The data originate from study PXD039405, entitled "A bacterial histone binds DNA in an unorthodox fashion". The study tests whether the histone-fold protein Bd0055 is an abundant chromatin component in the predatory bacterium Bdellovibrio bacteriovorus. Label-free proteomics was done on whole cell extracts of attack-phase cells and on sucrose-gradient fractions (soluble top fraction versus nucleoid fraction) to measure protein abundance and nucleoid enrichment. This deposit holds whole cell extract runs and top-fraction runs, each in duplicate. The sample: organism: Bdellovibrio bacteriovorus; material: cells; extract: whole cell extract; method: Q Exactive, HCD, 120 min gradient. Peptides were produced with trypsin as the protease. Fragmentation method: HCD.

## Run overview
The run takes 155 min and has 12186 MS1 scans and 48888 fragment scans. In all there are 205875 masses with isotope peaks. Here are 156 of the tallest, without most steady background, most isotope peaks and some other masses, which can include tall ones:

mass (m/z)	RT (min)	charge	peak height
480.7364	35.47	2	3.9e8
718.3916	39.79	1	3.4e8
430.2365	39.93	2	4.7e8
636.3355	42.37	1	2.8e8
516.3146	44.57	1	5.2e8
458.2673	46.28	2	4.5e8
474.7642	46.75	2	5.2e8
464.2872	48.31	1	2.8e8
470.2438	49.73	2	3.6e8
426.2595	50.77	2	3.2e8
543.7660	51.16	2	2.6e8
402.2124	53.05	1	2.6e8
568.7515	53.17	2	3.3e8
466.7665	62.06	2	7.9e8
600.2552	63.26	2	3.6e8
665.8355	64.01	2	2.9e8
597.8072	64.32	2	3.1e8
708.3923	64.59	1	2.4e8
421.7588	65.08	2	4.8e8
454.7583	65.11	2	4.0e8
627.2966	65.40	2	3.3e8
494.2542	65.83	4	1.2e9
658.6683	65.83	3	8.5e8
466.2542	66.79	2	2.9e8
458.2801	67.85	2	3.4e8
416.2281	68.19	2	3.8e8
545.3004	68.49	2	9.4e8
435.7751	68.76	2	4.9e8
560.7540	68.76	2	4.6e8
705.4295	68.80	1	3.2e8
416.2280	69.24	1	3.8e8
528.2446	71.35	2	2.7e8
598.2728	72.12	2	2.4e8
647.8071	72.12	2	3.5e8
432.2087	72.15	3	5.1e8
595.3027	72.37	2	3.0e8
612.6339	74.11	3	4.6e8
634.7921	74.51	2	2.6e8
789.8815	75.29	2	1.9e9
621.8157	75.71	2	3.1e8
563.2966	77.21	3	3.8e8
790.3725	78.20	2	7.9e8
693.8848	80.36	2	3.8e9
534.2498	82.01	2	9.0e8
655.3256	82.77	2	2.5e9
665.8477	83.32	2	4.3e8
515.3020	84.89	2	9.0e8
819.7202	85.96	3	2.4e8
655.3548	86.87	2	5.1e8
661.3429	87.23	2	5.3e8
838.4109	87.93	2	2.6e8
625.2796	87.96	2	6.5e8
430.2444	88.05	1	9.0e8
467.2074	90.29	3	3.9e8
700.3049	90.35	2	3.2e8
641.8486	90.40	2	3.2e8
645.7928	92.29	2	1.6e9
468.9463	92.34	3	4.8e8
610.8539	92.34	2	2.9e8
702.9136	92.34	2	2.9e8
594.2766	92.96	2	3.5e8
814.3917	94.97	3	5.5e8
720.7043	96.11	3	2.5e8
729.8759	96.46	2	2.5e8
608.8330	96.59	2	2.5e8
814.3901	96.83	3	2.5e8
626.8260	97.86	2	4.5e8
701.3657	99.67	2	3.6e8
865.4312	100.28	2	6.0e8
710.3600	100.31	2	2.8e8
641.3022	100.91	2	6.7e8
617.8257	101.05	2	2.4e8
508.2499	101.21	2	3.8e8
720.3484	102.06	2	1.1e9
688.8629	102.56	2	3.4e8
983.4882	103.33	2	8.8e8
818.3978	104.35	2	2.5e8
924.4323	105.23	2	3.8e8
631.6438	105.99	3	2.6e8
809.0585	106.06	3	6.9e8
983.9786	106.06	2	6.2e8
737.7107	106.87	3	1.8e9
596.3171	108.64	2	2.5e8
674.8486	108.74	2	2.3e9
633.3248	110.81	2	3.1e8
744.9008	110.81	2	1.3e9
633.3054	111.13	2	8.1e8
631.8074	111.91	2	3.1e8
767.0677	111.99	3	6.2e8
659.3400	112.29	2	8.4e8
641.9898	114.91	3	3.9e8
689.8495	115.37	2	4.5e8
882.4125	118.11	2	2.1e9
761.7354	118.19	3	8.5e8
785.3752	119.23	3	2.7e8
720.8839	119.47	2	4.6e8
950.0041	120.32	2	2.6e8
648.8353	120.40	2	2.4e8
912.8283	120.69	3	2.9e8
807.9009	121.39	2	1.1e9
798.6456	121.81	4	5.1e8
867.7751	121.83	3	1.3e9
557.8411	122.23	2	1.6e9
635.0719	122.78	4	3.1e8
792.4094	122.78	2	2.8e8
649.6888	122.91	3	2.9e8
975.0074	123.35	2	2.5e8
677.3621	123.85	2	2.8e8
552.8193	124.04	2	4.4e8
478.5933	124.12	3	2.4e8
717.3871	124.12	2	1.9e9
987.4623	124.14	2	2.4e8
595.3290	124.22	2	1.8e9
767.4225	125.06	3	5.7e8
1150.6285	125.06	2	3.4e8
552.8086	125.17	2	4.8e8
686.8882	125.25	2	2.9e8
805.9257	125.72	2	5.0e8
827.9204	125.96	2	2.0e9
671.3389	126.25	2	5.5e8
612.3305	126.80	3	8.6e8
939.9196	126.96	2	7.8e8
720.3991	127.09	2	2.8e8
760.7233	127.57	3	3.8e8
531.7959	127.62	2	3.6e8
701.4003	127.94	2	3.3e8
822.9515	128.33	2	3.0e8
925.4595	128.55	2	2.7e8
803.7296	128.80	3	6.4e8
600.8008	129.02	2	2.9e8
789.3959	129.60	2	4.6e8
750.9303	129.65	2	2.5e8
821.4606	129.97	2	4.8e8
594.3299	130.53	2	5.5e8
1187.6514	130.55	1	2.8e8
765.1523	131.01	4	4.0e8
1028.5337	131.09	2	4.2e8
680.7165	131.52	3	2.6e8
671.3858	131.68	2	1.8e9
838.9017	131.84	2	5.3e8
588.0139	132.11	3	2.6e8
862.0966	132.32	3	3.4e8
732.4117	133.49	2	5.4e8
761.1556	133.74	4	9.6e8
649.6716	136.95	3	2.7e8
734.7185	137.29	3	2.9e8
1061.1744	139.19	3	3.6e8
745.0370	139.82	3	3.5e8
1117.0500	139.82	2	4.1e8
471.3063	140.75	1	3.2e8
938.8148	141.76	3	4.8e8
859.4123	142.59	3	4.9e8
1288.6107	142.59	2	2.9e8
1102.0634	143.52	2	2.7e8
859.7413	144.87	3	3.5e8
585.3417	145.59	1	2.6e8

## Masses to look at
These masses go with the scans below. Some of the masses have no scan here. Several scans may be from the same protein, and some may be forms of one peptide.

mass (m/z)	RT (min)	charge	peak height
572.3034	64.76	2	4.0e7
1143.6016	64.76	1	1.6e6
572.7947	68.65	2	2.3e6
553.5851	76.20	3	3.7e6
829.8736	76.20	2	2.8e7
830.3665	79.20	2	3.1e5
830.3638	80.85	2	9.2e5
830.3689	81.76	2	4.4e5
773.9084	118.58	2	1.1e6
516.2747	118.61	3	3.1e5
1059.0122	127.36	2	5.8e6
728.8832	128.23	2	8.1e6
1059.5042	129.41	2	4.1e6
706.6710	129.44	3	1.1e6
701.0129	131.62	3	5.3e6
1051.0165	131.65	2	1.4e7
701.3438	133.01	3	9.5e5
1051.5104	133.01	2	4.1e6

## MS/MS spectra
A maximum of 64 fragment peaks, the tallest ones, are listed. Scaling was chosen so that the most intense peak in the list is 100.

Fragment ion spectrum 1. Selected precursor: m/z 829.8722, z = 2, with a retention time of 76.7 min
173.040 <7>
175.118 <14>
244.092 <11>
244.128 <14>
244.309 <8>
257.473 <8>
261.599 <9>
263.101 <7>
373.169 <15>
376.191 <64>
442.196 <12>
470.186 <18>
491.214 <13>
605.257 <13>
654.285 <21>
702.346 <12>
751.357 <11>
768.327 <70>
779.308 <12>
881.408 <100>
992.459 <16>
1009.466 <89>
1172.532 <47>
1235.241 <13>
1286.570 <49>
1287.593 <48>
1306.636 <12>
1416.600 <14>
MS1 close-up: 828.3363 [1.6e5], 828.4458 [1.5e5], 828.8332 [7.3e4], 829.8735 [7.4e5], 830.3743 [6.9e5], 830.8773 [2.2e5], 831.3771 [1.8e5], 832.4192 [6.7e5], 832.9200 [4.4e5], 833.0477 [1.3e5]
Peak assignments: y1+ 175.118, y3+ 376.191, y4+ 491.214, y5+ 654.285, y6+ 768.327, y7+ 881.408, y8+ 1009.466, y9+ 1172.532, y10+ 1286.570, b3+ 244.128, b4+ 373.169, b5-NH3+ 470.186, int(EN) 244.092
ID: SGVENYQINYDSNR, probability 99%

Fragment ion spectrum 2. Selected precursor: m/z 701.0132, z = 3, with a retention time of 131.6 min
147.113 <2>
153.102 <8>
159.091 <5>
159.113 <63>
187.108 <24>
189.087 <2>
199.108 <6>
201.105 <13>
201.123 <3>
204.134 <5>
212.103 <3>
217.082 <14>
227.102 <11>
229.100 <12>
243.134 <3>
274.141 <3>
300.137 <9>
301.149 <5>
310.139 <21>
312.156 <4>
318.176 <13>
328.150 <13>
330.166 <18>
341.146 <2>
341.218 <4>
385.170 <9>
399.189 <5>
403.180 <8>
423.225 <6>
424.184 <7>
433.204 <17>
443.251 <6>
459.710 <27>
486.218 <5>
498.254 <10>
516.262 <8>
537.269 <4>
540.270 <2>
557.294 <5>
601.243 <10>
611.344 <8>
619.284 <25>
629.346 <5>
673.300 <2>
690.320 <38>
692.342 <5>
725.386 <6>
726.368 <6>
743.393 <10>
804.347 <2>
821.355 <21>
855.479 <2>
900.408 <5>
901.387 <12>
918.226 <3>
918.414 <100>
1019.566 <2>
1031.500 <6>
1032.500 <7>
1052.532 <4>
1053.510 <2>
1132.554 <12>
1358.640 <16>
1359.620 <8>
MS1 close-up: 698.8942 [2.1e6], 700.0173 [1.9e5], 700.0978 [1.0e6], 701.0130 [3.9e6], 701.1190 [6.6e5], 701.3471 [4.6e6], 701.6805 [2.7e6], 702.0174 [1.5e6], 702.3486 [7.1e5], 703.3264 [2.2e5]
Peak assignments: y1+ 147.113, y2+ 204.134, y3+ 318.176, y4+ 433.204, y5+ 619.284, y6+ 690.320, y7+ 821.355, y8+ 918.414, y8++ 459.710, y9+ 1031.500, y10+ 1132.554, y12+ 1358.640, b2+ 187.108, b3+ 274.141, b4+ 403.180, b5+ 516.262, b6+ 629.346, b7+ 743.393, y3-NH3+ 301.149, y6-NH3+ 673.300, y8-H2O+ 900.408, y8-NH3+ 901.387, b4-H2O+ 385.170, b5-H2O+ 498.254, b6-H2O+ 611.344, b7-H2O+ 725.386, b7-NH3+ 726.368, b10-H2O+ 1052.532, b10-NH3+ 1053.510, a2+ 159.113, int(SE-CO) 189.087, int(PE-CO) 199.108, int(PM-CO) 201.105, int(NP) 212.103, int(SE) 217.082, int(PE) 227.102, int(PM) 229.100, int(EL) 243.134, int(PMA) 300.137, int(PET-H2O) 310.139, int(SEL-H2O) 312.156, int(PET) 328.150, int(SEL) 330.166, int(NPE) 341.146, int(LLN) 341.218, int(SELL) 443.251, int(PMAW) 486.218, int(PMAWD) 601.243, Imm-W 159.091, y9+ isotope 1032.500
ID: SVSELLNPETLPMAWDNGK, probability 99%

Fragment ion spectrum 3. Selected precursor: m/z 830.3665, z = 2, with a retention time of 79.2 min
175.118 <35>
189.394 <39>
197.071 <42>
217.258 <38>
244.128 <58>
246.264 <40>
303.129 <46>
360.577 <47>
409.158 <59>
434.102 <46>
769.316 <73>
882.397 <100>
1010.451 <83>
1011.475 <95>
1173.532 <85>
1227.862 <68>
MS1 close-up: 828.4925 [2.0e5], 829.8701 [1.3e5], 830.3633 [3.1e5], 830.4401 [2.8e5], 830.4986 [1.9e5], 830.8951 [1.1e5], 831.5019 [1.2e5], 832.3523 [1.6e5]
Compared with scan 1, this peptide measures about 0.99 Da heavier. The peaks in common include scan 1's b3+ and y1+. Moved by the same mass: that scan's y6+ to 769.316, y7+ to 882.397, y8+ to 1010.451, y9+ to 1173.532.
Peak assignments: y1+ 175.118, y6+ 769.316, y7+ 882.397, y8+ 1010.451, y9+ 1173.532, b3+ 244.128
ID: SGVENYQINYDSN[Deamidated]R, probability 75%; else SGVENYQIN[Deamidated]YDSNR, probability 10%

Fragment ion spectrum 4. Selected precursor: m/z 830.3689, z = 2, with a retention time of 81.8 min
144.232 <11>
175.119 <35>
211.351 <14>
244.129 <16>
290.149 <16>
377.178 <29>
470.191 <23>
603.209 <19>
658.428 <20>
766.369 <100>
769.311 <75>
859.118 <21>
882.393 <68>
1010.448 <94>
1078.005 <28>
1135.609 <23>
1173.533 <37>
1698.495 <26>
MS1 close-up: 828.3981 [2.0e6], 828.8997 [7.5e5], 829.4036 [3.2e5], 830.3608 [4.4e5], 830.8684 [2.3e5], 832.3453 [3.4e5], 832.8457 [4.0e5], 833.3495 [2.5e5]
Compared with scan 1, this peptide measures about 0.99 Da heavier. Recurring here: scan 1's b3+ and y1+. Shifted by that mass: that scan's y3+ to 377.178, y6+ to 769.311, y7+ to 882.393, y8+ to 1010.448.
Peak assignments: y1+ 175.119, y2+ 290.149, y3+ 377.178, y6+ 769.311, y7+ 882.393, y8+ 1010.448, b3+ 244.129, b5-NH3+ 470.191
ID: SGVENYQINYDSN[Deamidated]R, probability 99%

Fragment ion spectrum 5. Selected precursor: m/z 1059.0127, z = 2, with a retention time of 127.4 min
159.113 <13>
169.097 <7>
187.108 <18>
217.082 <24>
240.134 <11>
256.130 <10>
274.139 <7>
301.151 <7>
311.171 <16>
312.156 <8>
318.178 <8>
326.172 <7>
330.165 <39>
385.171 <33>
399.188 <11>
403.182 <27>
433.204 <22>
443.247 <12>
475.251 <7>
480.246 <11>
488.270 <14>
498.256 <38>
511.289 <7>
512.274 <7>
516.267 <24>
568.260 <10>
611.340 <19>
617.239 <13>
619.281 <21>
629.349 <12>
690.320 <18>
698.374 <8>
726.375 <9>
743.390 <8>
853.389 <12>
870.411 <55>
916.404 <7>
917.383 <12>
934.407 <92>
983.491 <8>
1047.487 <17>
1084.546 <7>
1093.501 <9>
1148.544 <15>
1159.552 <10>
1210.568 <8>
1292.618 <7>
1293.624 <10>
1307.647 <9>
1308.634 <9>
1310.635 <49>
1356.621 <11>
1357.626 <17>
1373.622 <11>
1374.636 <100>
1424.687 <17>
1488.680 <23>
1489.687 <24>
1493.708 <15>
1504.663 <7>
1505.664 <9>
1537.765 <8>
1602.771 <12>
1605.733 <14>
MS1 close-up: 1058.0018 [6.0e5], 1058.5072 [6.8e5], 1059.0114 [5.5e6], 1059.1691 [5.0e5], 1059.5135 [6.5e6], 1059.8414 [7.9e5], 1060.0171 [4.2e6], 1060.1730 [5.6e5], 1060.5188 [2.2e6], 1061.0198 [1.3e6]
Against scan 2, the neutral mass is about 15.99 Da heavier. Recurring here: scan 2's b4+, b5+, b6+, b7+, y3+, y4+, y5+ and y6+. Shifted by that mass: scan 2's y8+ to 934.407, y9+ to 1047.487, y10+ to 1148.544, y12+ to 1374.636.
Peak assignments: y3+ 318.178, y4+ 433.204, y5+ 619.281, y6+ 690.320, y8+ 934.407, y9+ 1047.487, y10+ 1148.544, y12+ 1374.636, y13+ 1488.680, b2+ 187.108, b3+ 274.139, b4+ 403.182, b5+ 516.267, b6+ 629.349, b7+ 743.390, y3-NH3+ 301.151, y8-CH4SO+ 870.411, y8-H2O+ 916.404, y8-NH3+ 917.383, y9-CH4SO+ 983.491, y10-CH4SO+ 1084.546, y12-CH4SO+ 1310.635, y12-H2O+ 1356.621, y13-CH4SO+ 1424.687, y14-CH4SO+ 1537.765, b2-H2O+ 169.097, b3-H2O+ 256.130, b4-H2O+ 385.171, b5-H2O+ 498.256, b6-H2O+ 611.340, b7-NH3+ 726.375, a2+ 159.113, a5+ 488.270, int(SE) 217.082, int(SEL-H2O) 312.156, int(SEL) 330.165, int(SELL) 443.247, int(PM[Oxidation]AWD) 617.239, y12-H2O+ isotope 1357.626, y13+ isotope 1489.687
ID: SVSELLNPETLPM[Oxidation]AWDNGK, probability 99%

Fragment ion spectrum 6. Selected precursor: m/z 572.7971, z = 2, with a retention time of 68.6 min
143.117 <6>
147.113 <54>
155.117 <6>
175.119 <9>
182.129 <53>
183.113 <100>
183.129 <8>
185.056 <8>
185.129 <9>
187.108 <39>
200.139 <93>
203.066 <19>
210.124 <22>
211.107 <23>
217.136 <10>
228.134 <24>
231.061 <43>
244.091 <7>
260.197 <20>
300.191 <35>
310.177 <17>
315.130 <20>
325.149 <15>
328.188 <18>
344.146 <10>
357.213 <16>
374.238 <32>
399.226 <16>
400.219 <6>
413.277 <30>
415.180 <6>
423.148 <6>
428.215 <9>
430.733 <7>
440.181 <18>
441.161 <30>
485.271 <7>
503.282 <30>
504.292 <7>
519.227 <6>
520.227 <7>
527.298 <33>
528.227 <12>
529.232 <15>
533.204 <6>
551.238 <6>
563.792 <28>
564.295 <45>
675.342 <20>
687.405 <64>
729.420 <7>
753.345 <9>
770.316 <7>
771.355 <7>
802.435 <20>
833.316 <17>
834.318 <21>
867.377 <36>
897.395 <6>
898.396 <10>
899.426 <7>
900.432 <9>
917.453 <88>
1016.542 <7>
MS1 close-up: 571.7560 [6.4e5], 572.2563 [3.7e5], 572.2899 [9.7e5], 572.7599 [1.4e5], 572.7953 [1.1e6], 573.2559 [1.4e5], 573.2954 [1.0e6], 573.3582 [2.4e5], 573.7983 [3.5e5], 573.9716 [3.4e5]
Peak assignments: y1+ 147.113, y2+ 260.197, y3+ 374.238, y4+ 503.282, y6+ 687.405, y7+ 802.435, y8+ 917.453, y9+ 1016.542, b2+ 228.134, b7+ 771.355, y3-NH3+ 357.213, y4-H2O+ 485.271, y8-NH3+ 900.432, b2-H2O+ 210.124, b2-NH3+ 211.107, b3-H2O+ 325.149, b4-H2O+ 440.181, b4-NH3+ 441.161, b7-H2O+ 753.345, b8-H2O+ 867.377, a2+ 200.139, precursor-H2O++ 563.792, int(IA) 185.129, int(N[Deamidated]D-CO) 203.066, int(N[Deamidated]D) 231.061, int(EN) 244.091, int(AEN) 315.130, int(N[Deamidated]DI) 344.146, int(N[Deamidated]DIA) 415.180, int(IAEN) 428.215
ID: QVN[Deamidated]DIAENIK, probability 98%

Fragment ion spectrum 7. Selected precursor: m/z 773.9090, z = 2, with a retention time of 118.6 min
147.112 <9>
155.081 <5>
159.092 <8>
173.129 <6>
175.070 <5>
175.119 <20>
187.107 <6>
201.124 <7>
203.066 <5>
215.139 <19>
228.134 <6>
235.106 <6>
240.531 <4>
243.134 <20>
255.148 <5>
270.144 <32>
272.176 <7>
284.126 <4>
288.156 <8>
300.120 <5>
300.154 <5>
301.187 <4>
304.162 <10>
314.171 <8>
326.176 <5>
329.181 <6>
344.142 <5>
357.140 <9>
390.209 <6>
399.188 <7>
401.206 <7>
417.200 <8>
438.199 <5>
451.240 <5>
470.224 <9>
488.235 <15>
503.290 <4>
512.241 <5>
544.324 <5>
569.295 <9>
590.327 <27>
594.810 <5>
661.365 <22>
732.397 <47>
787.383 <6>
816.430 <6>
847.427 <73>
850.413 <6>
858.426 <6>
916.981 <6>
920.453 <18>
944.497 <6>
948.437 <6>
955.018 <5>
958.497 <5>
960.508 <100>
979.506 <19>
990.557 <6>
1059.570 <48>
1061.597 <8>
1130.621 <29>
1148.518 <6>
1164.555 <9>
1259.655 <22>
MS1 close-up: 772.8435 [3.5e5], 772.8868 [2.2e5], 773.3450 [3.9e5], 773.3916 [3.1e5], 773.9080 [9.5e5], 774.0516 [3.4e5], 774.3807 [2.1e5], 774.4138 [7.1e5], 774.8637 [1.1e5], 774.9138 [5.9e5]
Peak assignments: y1+ 175.119, y3+ 390.209, y4+ 503.290, y5+ 590.327, y6+ 661.365, y7+ 732.397, y8+ 847.427, y9+ 960.508, y10+ 1059.570, y11+ 1130.621, y12+ 1259.655, b2+ 175.070, b3+ 288.156, b4+ 417.200, b5+ 488.235, b3-H2O+ 270.144, b4-H2O+ 399.188, b5-H2O+ 470.224, b6-H2O+ 569.295, int(SI-CO) 173.129, int(SI) 201.124, int(IE-CO) 215.139, int(IN) 228.134, int(IE) 243.134, int(EAV) 300.154, int(IEA) 314.171, int(INT) 329.181
ID: SSIEAVIDAASINTR, probability 99%

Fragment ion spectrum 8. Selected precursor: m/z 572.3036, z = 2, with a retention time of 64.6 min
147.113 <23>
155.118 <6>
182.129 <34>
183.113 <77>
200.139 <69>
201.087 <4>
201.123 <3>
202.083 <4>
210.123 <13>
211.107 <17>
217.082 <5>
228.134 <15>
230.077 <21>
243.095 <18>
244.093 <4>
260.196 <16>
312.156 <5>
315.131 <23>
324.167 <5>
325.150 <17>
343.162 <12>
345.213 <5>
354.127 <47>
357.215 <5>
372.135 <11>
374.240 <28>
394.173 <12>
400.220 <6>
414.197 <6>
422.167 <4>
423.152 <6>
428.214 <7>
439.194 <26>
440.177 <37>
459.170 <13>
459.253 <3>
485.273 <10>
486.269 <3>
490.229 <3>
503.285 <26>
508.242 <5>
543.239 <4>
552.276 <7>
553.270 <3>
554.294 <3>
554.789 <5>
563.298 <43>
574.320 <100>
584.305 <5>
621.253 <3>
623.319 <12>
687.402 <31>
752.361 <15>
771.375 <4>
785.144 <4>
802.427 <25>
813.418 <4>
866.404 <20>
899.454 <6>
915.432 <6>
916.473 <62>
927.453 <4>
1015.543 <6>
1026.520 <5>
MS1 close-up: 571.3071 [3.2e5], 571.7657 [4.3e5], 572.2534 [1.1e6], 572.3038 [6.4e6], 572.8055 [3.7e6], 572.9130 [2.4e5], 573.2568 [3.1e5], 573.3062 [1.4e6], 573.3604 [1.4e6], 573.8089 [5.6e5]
Against scan 6, this peptide measures about 0.99 Da lighter. Shared peaks include scan 6's b2+, y1+, y2+, y3+, y4+, y6+ and y7+. Moved by the same mass: that scan's y8+ to 916.473, y9+ to 1015.543.
Peak assignments: y1+ 147.113, y2+ 260.196, y3+ 374.240, y4+ 503.285, y5+ 574.320, y6+ 687.402, y7+ 802.427, y8+ 916.473, y9+ 1015.543, b2+ 228.134, y3-NH3+ 357.215, y4-H2O+ 485.273, y8-NH3+ 899.454, b2-H2O+ 210.123, b2-NH3+ 211.107, b3-H2O+ 324.167, b3-NH3+ 325.150, b4-H2O+ 439.194, b4-NH3+ 440.177, b5-H2O+ 552.276, b6-H2O+ 623.319, b7-H2O+ 752.361, b8-H2O+ 866.404, a2+ 200.139, precursor-H2O++ 563.298, int(AE) 201.087, int(ND-CO) 202.083, int(ND) 230.077, int(EN) 244.093, int(AEN) 315.131, int(NDI) 343.162, int(NDIA) 414.197, int(IAEN) 428.214
ID: QVNDIAENIK, probability 99%

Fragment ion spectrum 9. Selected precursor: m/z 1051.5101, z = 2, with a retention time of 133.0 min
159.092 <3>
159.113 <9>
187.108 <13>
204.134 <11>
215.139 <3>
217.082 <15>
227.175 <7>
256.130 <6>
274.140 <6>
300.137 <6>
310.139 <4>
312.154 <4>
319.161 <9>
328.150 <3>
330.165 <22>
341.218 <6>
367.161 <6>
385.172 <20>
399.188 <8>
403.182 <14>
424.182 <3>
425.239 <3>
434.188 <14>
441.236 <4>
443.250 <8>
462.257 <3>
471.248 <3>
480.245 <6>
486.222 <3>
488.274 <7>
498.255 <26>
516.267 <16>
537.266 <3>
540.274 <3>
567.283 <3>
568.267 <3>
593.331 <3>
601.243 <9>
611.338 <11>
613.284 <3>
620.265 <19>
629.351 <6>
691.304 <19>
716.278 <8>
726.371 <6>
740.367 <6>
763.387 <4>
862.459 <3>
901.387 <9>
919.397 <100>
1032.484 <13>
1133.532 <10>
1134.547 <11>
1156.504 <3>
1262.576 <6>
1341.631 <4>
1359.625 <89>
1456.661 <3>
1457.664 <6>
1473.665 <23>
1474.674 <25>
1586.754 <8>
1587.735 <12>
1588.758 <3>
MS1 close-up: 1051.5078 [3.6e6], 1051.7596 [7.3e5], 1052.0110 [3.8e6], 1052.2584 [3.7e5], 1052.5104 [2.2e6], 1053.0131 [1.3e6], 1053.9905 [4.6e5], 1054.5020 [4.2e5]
Compared with scan 2, the neutral mass is about 0.99 Da heavier. Recurring here: scan 2's b2+, b3+, b4+, b5+, b6+ and y2+. Shifted by that mass: that scan's y3+ to 319.161, y4+ to 434.188, y5+ to 620.265, y6+ to 691.304, y8+ to 919.397.
Peak assignments: y2+ 204.134, y3+ 319.161, y4+ 434.188, y5+ 620.265, y6+ 691.304, y8+ 919.397, y9+ 1032.484, y10+ 1133.532, y11+ 1262.576, y12+ 1359.625, y13+ 1473.665, y14+ 1586.754, b2+ 187.108, b3+ 274.140, b4+ 403.182, b5+ 516.267, b6+ 629.351, y8-H2O+ 901.387, b3-H2O+ 256.130, b4-H2O+ 385.172, b5-H2O+ 498.255, b6-H2O+ 611.338, b7-NH3+ 726.371, a2+ 159.113, a5+ 488.274, int(TL) 215.139, int(SE) 217.082, int(LL) 227.175, int(PMA) 300.137, int(PET-H2O) 310.139, int(SEL-H2O) 312.154, int(PET) 328.150, int(SEL) 330.165, int(LLN) 341.218, int(PETL) 441.236, int(SELL) 443.250, int(PMAWD) 601.243, Imm-W 159.092, y13+ isotope 1474.674
ID: SVSELLNPETLPMAWDN[Deamidated]GK, probability 99%

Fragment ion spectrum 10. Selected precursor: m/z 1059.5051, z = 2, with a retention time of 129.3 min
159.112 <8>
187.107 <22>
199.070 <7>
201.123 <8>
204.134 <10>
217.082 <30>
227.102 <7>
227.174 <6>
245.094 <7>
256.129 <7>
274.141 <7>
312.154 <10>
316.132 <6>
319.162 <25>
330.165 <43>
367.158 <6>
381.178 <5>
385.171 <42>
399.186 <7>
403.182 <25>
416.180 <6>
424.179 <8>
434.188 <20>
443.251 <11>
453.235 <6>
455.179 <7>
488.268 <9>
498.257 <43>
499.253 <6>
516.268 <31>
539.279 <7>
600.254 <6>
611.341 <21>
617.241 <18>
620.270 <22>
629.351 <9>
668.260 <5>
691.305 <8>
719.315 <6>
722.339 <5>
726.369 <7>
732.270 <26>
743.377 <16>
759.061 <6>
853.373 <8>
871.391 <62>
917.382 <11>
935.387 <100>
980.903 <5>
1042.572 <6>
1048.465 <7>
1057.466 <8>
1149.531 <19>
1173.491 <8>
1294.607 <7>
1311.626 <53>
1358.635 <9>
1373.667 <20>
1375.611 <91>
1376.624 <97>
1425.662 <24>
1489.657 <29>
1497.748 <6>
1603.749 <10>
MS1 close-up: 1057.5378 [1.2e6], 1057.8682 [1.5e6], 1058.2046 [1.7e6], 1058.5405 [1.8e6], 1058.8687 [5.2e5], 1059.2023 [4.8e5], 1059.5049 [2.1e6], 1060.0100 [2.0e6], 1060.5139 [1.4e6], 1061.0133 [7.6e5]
Relative to scan 5, the neutral mass is about 0.98 Da heavier. The peaks in common include scan 5's b2+, b3+, b4+, b5+ and b6+. Moved by the same mass: scan 5's y3+ to 319.162, y4+ to 434.188, y5+ to 620.270, y6+ to 691.305, y8+ to 935.387.
Peak assignments: y2+ 204.134, y3+ 319.162, y4+ 434.188, y5+ 620.270, y6+ 691.305, y8+ 935.387, y9+ 1048.465, y10+ 1149.531, y12+ 1375.611, y13+ 1489.657, b2+ 187.107, b3+ 274.141, b4+ 403.182, b5+ 516.268, b6+ 629.351, y4-H2O+ 416.180, y8-CH4SO+ 871.391, y8-H2O+ 917.382, y12-CH4SO+ 1311.626, y13-CH4SO+ 1425.662, b3-H2O+ 256.129, b4-H2O+ 385.171, b5-H2O+ 498.257, b6-H2O+ 611.341, b7-NH3+ 726.369, a2+ 159.112, a5+ 488.268, int(SE-H2O) 199.070, int(SE) 217.082, int(PE) 227.102, int(LL) 227.174, int(PM[Oxidation]) 245.094, int(SEL-H2O) 312.154, int(PM[Oxidation]A) 316.132, int(SEL) 330.165, int(SELL) 443.251, int(PM[Oxidation]AWD) 617.241, int(PM[Oxidation]AWDN[Deamidated]) 732.270, y12+ isotope 1376.624
ID: SVSELLNPETLPM[Oxidation]AWDN[Deamidated]GK, probability 98%

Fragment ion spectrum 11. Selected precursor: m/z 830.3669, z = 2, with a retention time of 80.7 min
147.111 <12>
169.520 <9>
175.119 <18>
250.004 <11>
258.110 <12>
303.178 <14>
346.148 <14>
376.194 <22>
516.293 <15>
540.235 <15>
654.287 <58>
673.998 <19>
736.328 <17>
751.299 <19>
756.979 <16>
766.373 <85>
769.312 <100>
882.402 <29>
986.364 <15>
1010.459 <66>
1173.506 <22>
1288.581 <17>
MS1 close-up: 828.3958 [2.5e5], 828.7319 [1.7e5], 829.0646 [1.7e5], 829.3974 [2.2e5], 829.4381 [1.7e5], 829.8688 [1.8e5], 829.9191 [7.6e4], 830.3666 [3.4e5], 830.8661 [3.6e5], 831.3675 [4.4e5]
Same precursor as scan 4. A modification may sit on another residue here, which would move the fragments between the two sites. Recurring here: scan 4's y1+, y6+, y7+ and y8+.
Peak assignments: y1+ 175.119, y3+ 376.194, y5+ 654.287, y6+ 769.312, y7+ 882.402, y8+ 1010.459, y9+ 1173.506, y6-H2O+ 751.299
ID: SGVENYQIN[Deamidated]YDSNR, probability 99%

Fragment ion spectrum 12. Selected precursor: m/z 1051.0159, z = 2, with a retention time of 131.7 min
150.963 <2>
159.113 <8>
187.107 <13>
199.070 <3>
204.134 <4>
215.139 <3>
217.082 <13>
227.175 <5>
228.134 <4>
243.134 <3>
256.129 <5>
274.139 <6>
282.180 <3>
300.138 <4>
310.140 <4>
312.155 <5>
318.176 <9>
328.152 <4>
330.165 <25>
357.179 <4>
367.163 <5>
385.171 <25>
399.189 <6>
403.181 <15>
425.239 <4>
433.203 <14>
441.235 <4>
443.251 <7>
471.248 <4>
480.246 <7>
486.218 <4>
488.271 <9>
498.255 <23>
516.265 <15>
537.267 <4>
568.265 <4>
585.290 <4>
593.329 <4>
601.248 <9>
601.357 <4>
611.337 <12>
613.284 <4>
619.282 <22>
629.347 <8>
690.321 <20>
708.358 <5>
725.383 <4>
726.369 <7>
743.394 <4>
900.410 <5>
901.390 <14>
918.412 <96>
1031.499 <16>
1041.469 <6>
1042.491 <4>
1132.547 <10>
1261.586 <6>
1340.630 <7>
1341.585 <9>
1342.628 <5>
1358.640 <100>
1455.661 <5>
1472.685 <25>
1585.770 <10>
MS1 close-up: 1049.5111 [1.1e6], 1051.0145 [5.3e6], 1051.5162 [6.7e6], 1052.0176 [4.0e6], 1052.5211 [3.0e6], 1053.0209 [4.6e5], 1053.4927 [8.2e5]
Same neutral mass as scan 2, in a different charge state and at about the same time. Recurring here: that scan's y3+, y4+, y5+, y6+, y8+, y9+, y10+ and y12+.
Peak assignments: y2+ 204.134, y3+ 318.176, y4+ 433.203, y5+ 619.282, y6+ 690.321, y8+ 918.412, y9+ 1031.499, y10+ 1132.547, y11+ 1261.586, y12+ 1358.640, y13+ 1472.685, y14+ 1585.770, b2+ 187.107, b3+ 274.139, b4+ 403.181, b5+ 516.265, b6+ 629.347, b7+ 743.394, y8-H2O+ 900.410, y8-NH3+ 901.390, y12-H2O+ 1340.630, y13-NH3+ 1455.661, b3-H2O+ 256.129, b4-H2O+ 385.171, b5-H2O+ 498.255, b6-H2O+ 611.337, b7-H2O+ 725.383, b7-NH3+ 726.369, a2+ 159.113, a5+ 488.271, a6+ 601.357, int(SE-H2O) 199.070, int(TL) 215.139, int(SE) 217.082, int(LL) 227.175, int(LN) 228.134, int(EL) 243.134, int(PMA) 300.138, int(PET-H2O) 310.140, int(SEL-H2O) 312.155, int(PET) 328.152, int(SEL) 330.165, int(PETL) 441.235, int(SELL) 443.251, int(PMAW) 486.218
ID: SVSELLNPETLPMAWDNGK, probability 99%

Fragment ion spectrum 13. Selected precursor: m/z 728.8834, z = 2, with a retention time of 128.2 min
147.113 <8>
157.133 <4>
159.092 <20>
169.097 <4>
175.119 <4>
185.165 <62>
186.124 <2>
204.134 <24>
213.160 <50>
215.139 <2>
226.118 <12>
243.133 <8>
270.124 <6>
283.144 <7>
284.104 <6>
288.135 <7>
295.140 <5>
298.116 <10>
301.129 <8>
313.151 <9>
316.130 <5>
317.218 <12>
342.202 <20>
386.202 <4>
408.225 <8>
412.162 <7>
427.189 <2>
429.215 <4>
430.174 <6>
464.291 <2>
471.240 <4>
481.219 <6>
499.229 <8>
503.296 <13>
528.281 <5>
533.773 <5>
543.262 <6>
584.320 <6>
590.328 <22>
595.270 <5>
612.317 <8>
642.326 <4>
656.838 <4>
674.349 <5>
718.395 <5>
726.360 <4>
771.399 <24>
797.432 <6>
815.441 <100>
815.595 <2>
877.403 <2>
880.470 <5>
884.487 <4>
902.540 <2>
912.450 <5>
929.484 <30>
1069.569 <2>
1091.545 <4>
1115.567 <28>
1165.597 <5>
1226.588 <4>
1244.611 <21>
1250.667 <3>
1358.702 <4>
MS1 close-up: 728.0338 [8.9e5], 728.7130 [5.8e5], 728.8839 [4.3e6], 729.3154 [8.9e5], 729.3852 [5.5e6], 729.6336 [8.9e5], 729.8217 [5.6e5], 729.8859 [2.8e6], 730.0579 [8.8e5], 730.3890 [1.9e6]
Peak assignments: y1+ 147.113, y2+ 204.134, y3+ 317.218, y4+ 503.296, y5+ 590.328, y6+ 718.395, y7+ 815.441, y7++ 408.225, y8+ 929.484, y9+ 1115.567, y10+ 1244.611, b2+ 213.160, b3+ 342.202, b4+ 528.281, b5+ 642.326, y2-H2O+ 186.124, y7-H2O+ 797.432, y8-NH3+ 912.450, y10-H2O+ 1226.588, a2+ 185.165, int(LE-CO) 215.139, int(PQ) 226.118, int(LE) 243.133, int(EW-CO) 288.135, int(PQS-H2O) 295.140, int(EW-H2O) 298.116, int(WN) 301.129, int(PQS) 313.151, int(EW) 316.130, int(EWN-H2O) 412.162, int(LEW) 429.215, int(EWN) 430.174, int(PQSW) 499.229, int(PQSWL) 612.317, Imm-W 159.092
ID: VLEWNPQSWLGK, probability 99%

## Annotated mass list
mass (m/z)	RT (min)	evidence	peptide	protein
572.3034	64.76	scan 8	QVNDIAENIK	Uncharacterized protein (Q6ML12)
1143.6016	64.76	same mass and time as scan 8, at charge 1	QVNDIAENIK	Uncharacterized protein (Q6ML12)
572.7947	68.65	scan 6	QVN[Deamidated]DIAENIK	Uncharacterized protein (Q6ML12)
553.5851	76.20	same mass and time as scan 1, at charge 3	SGVENYQINYDSNR	Uncharacterized protein (Q6ML12)
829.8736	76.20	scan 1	SGVENYQINYDSNR	Uncharacterized protein (Q6ML12)
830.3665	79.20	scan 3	SGVENYQINYDSN[Deamidated]R (site uncertain)	Uncharacterized protein (Q6ML12)
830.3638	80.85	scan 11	SGVENYQIN[Deamidated]YDSNR	Uncharacterized protein (Q6ML12)
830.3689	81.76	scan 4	SGVENYQINYDSN[Deamidated]R	Uncharacterized protein (Q6ML12)
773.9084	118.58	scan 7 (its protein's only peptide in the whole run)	SSIEAVIDAASINTR	Lipid/polyisoprenoid-binding YceI-like domain-containing protein (Q6MJE2) (rests on one peptide)
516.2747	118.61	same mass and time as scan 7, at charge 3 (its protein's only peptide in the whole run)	SSIEAVIDAASINTR	Lipid/polyisoprenoid-binding YceI-like domain-containing protein (Q6MJE2) (rests on one peptide)
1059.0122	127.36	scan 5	SVSELLNPETLPM[Oxidation]AWDNGK	Uncharacterized protein (Q6ML12)
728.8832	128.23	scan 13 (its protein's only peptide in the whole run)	VLEWNPQSWLGK	ribB (rests on one peptide)
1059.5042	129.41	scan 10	SVSELLNPETLPM[Oxidation]AWDN[Deamidated]GK	Uncharacterized protein (Q6ML12)
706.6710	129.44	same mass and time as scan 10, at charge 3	SVSELLNPETLPM[Oxidation]AWDN[Deamidated]GK	Uncharacterized protein (Q6ML12)
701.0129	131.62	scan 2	SVSELLNPETLPMAWDNGK	Uncharacterized protein (Q6ML12)
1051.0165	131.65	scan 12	SVSELLNPETLPMAWDNGK	Uncharacterized protein (Q6ML12)
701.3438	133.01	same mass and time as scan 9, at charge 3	SVSELLNPETLPMAWDN[Deamidated]GK	Uncharacterized protein (Q6ML12)
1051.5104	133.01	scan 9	SVSELLNPETLPMAWDN[Deamidated]GK	Uncharacterized protein (Q6ML12)

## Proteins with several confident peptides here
- Scans 1, 2, 3, 4, 5, 6, 8, 9, 10, 11 and 12: 3 peptides of Uncharacterized protein (Bd2211, Q6ML12). These scans cover residues 55-97 of its 153 residues.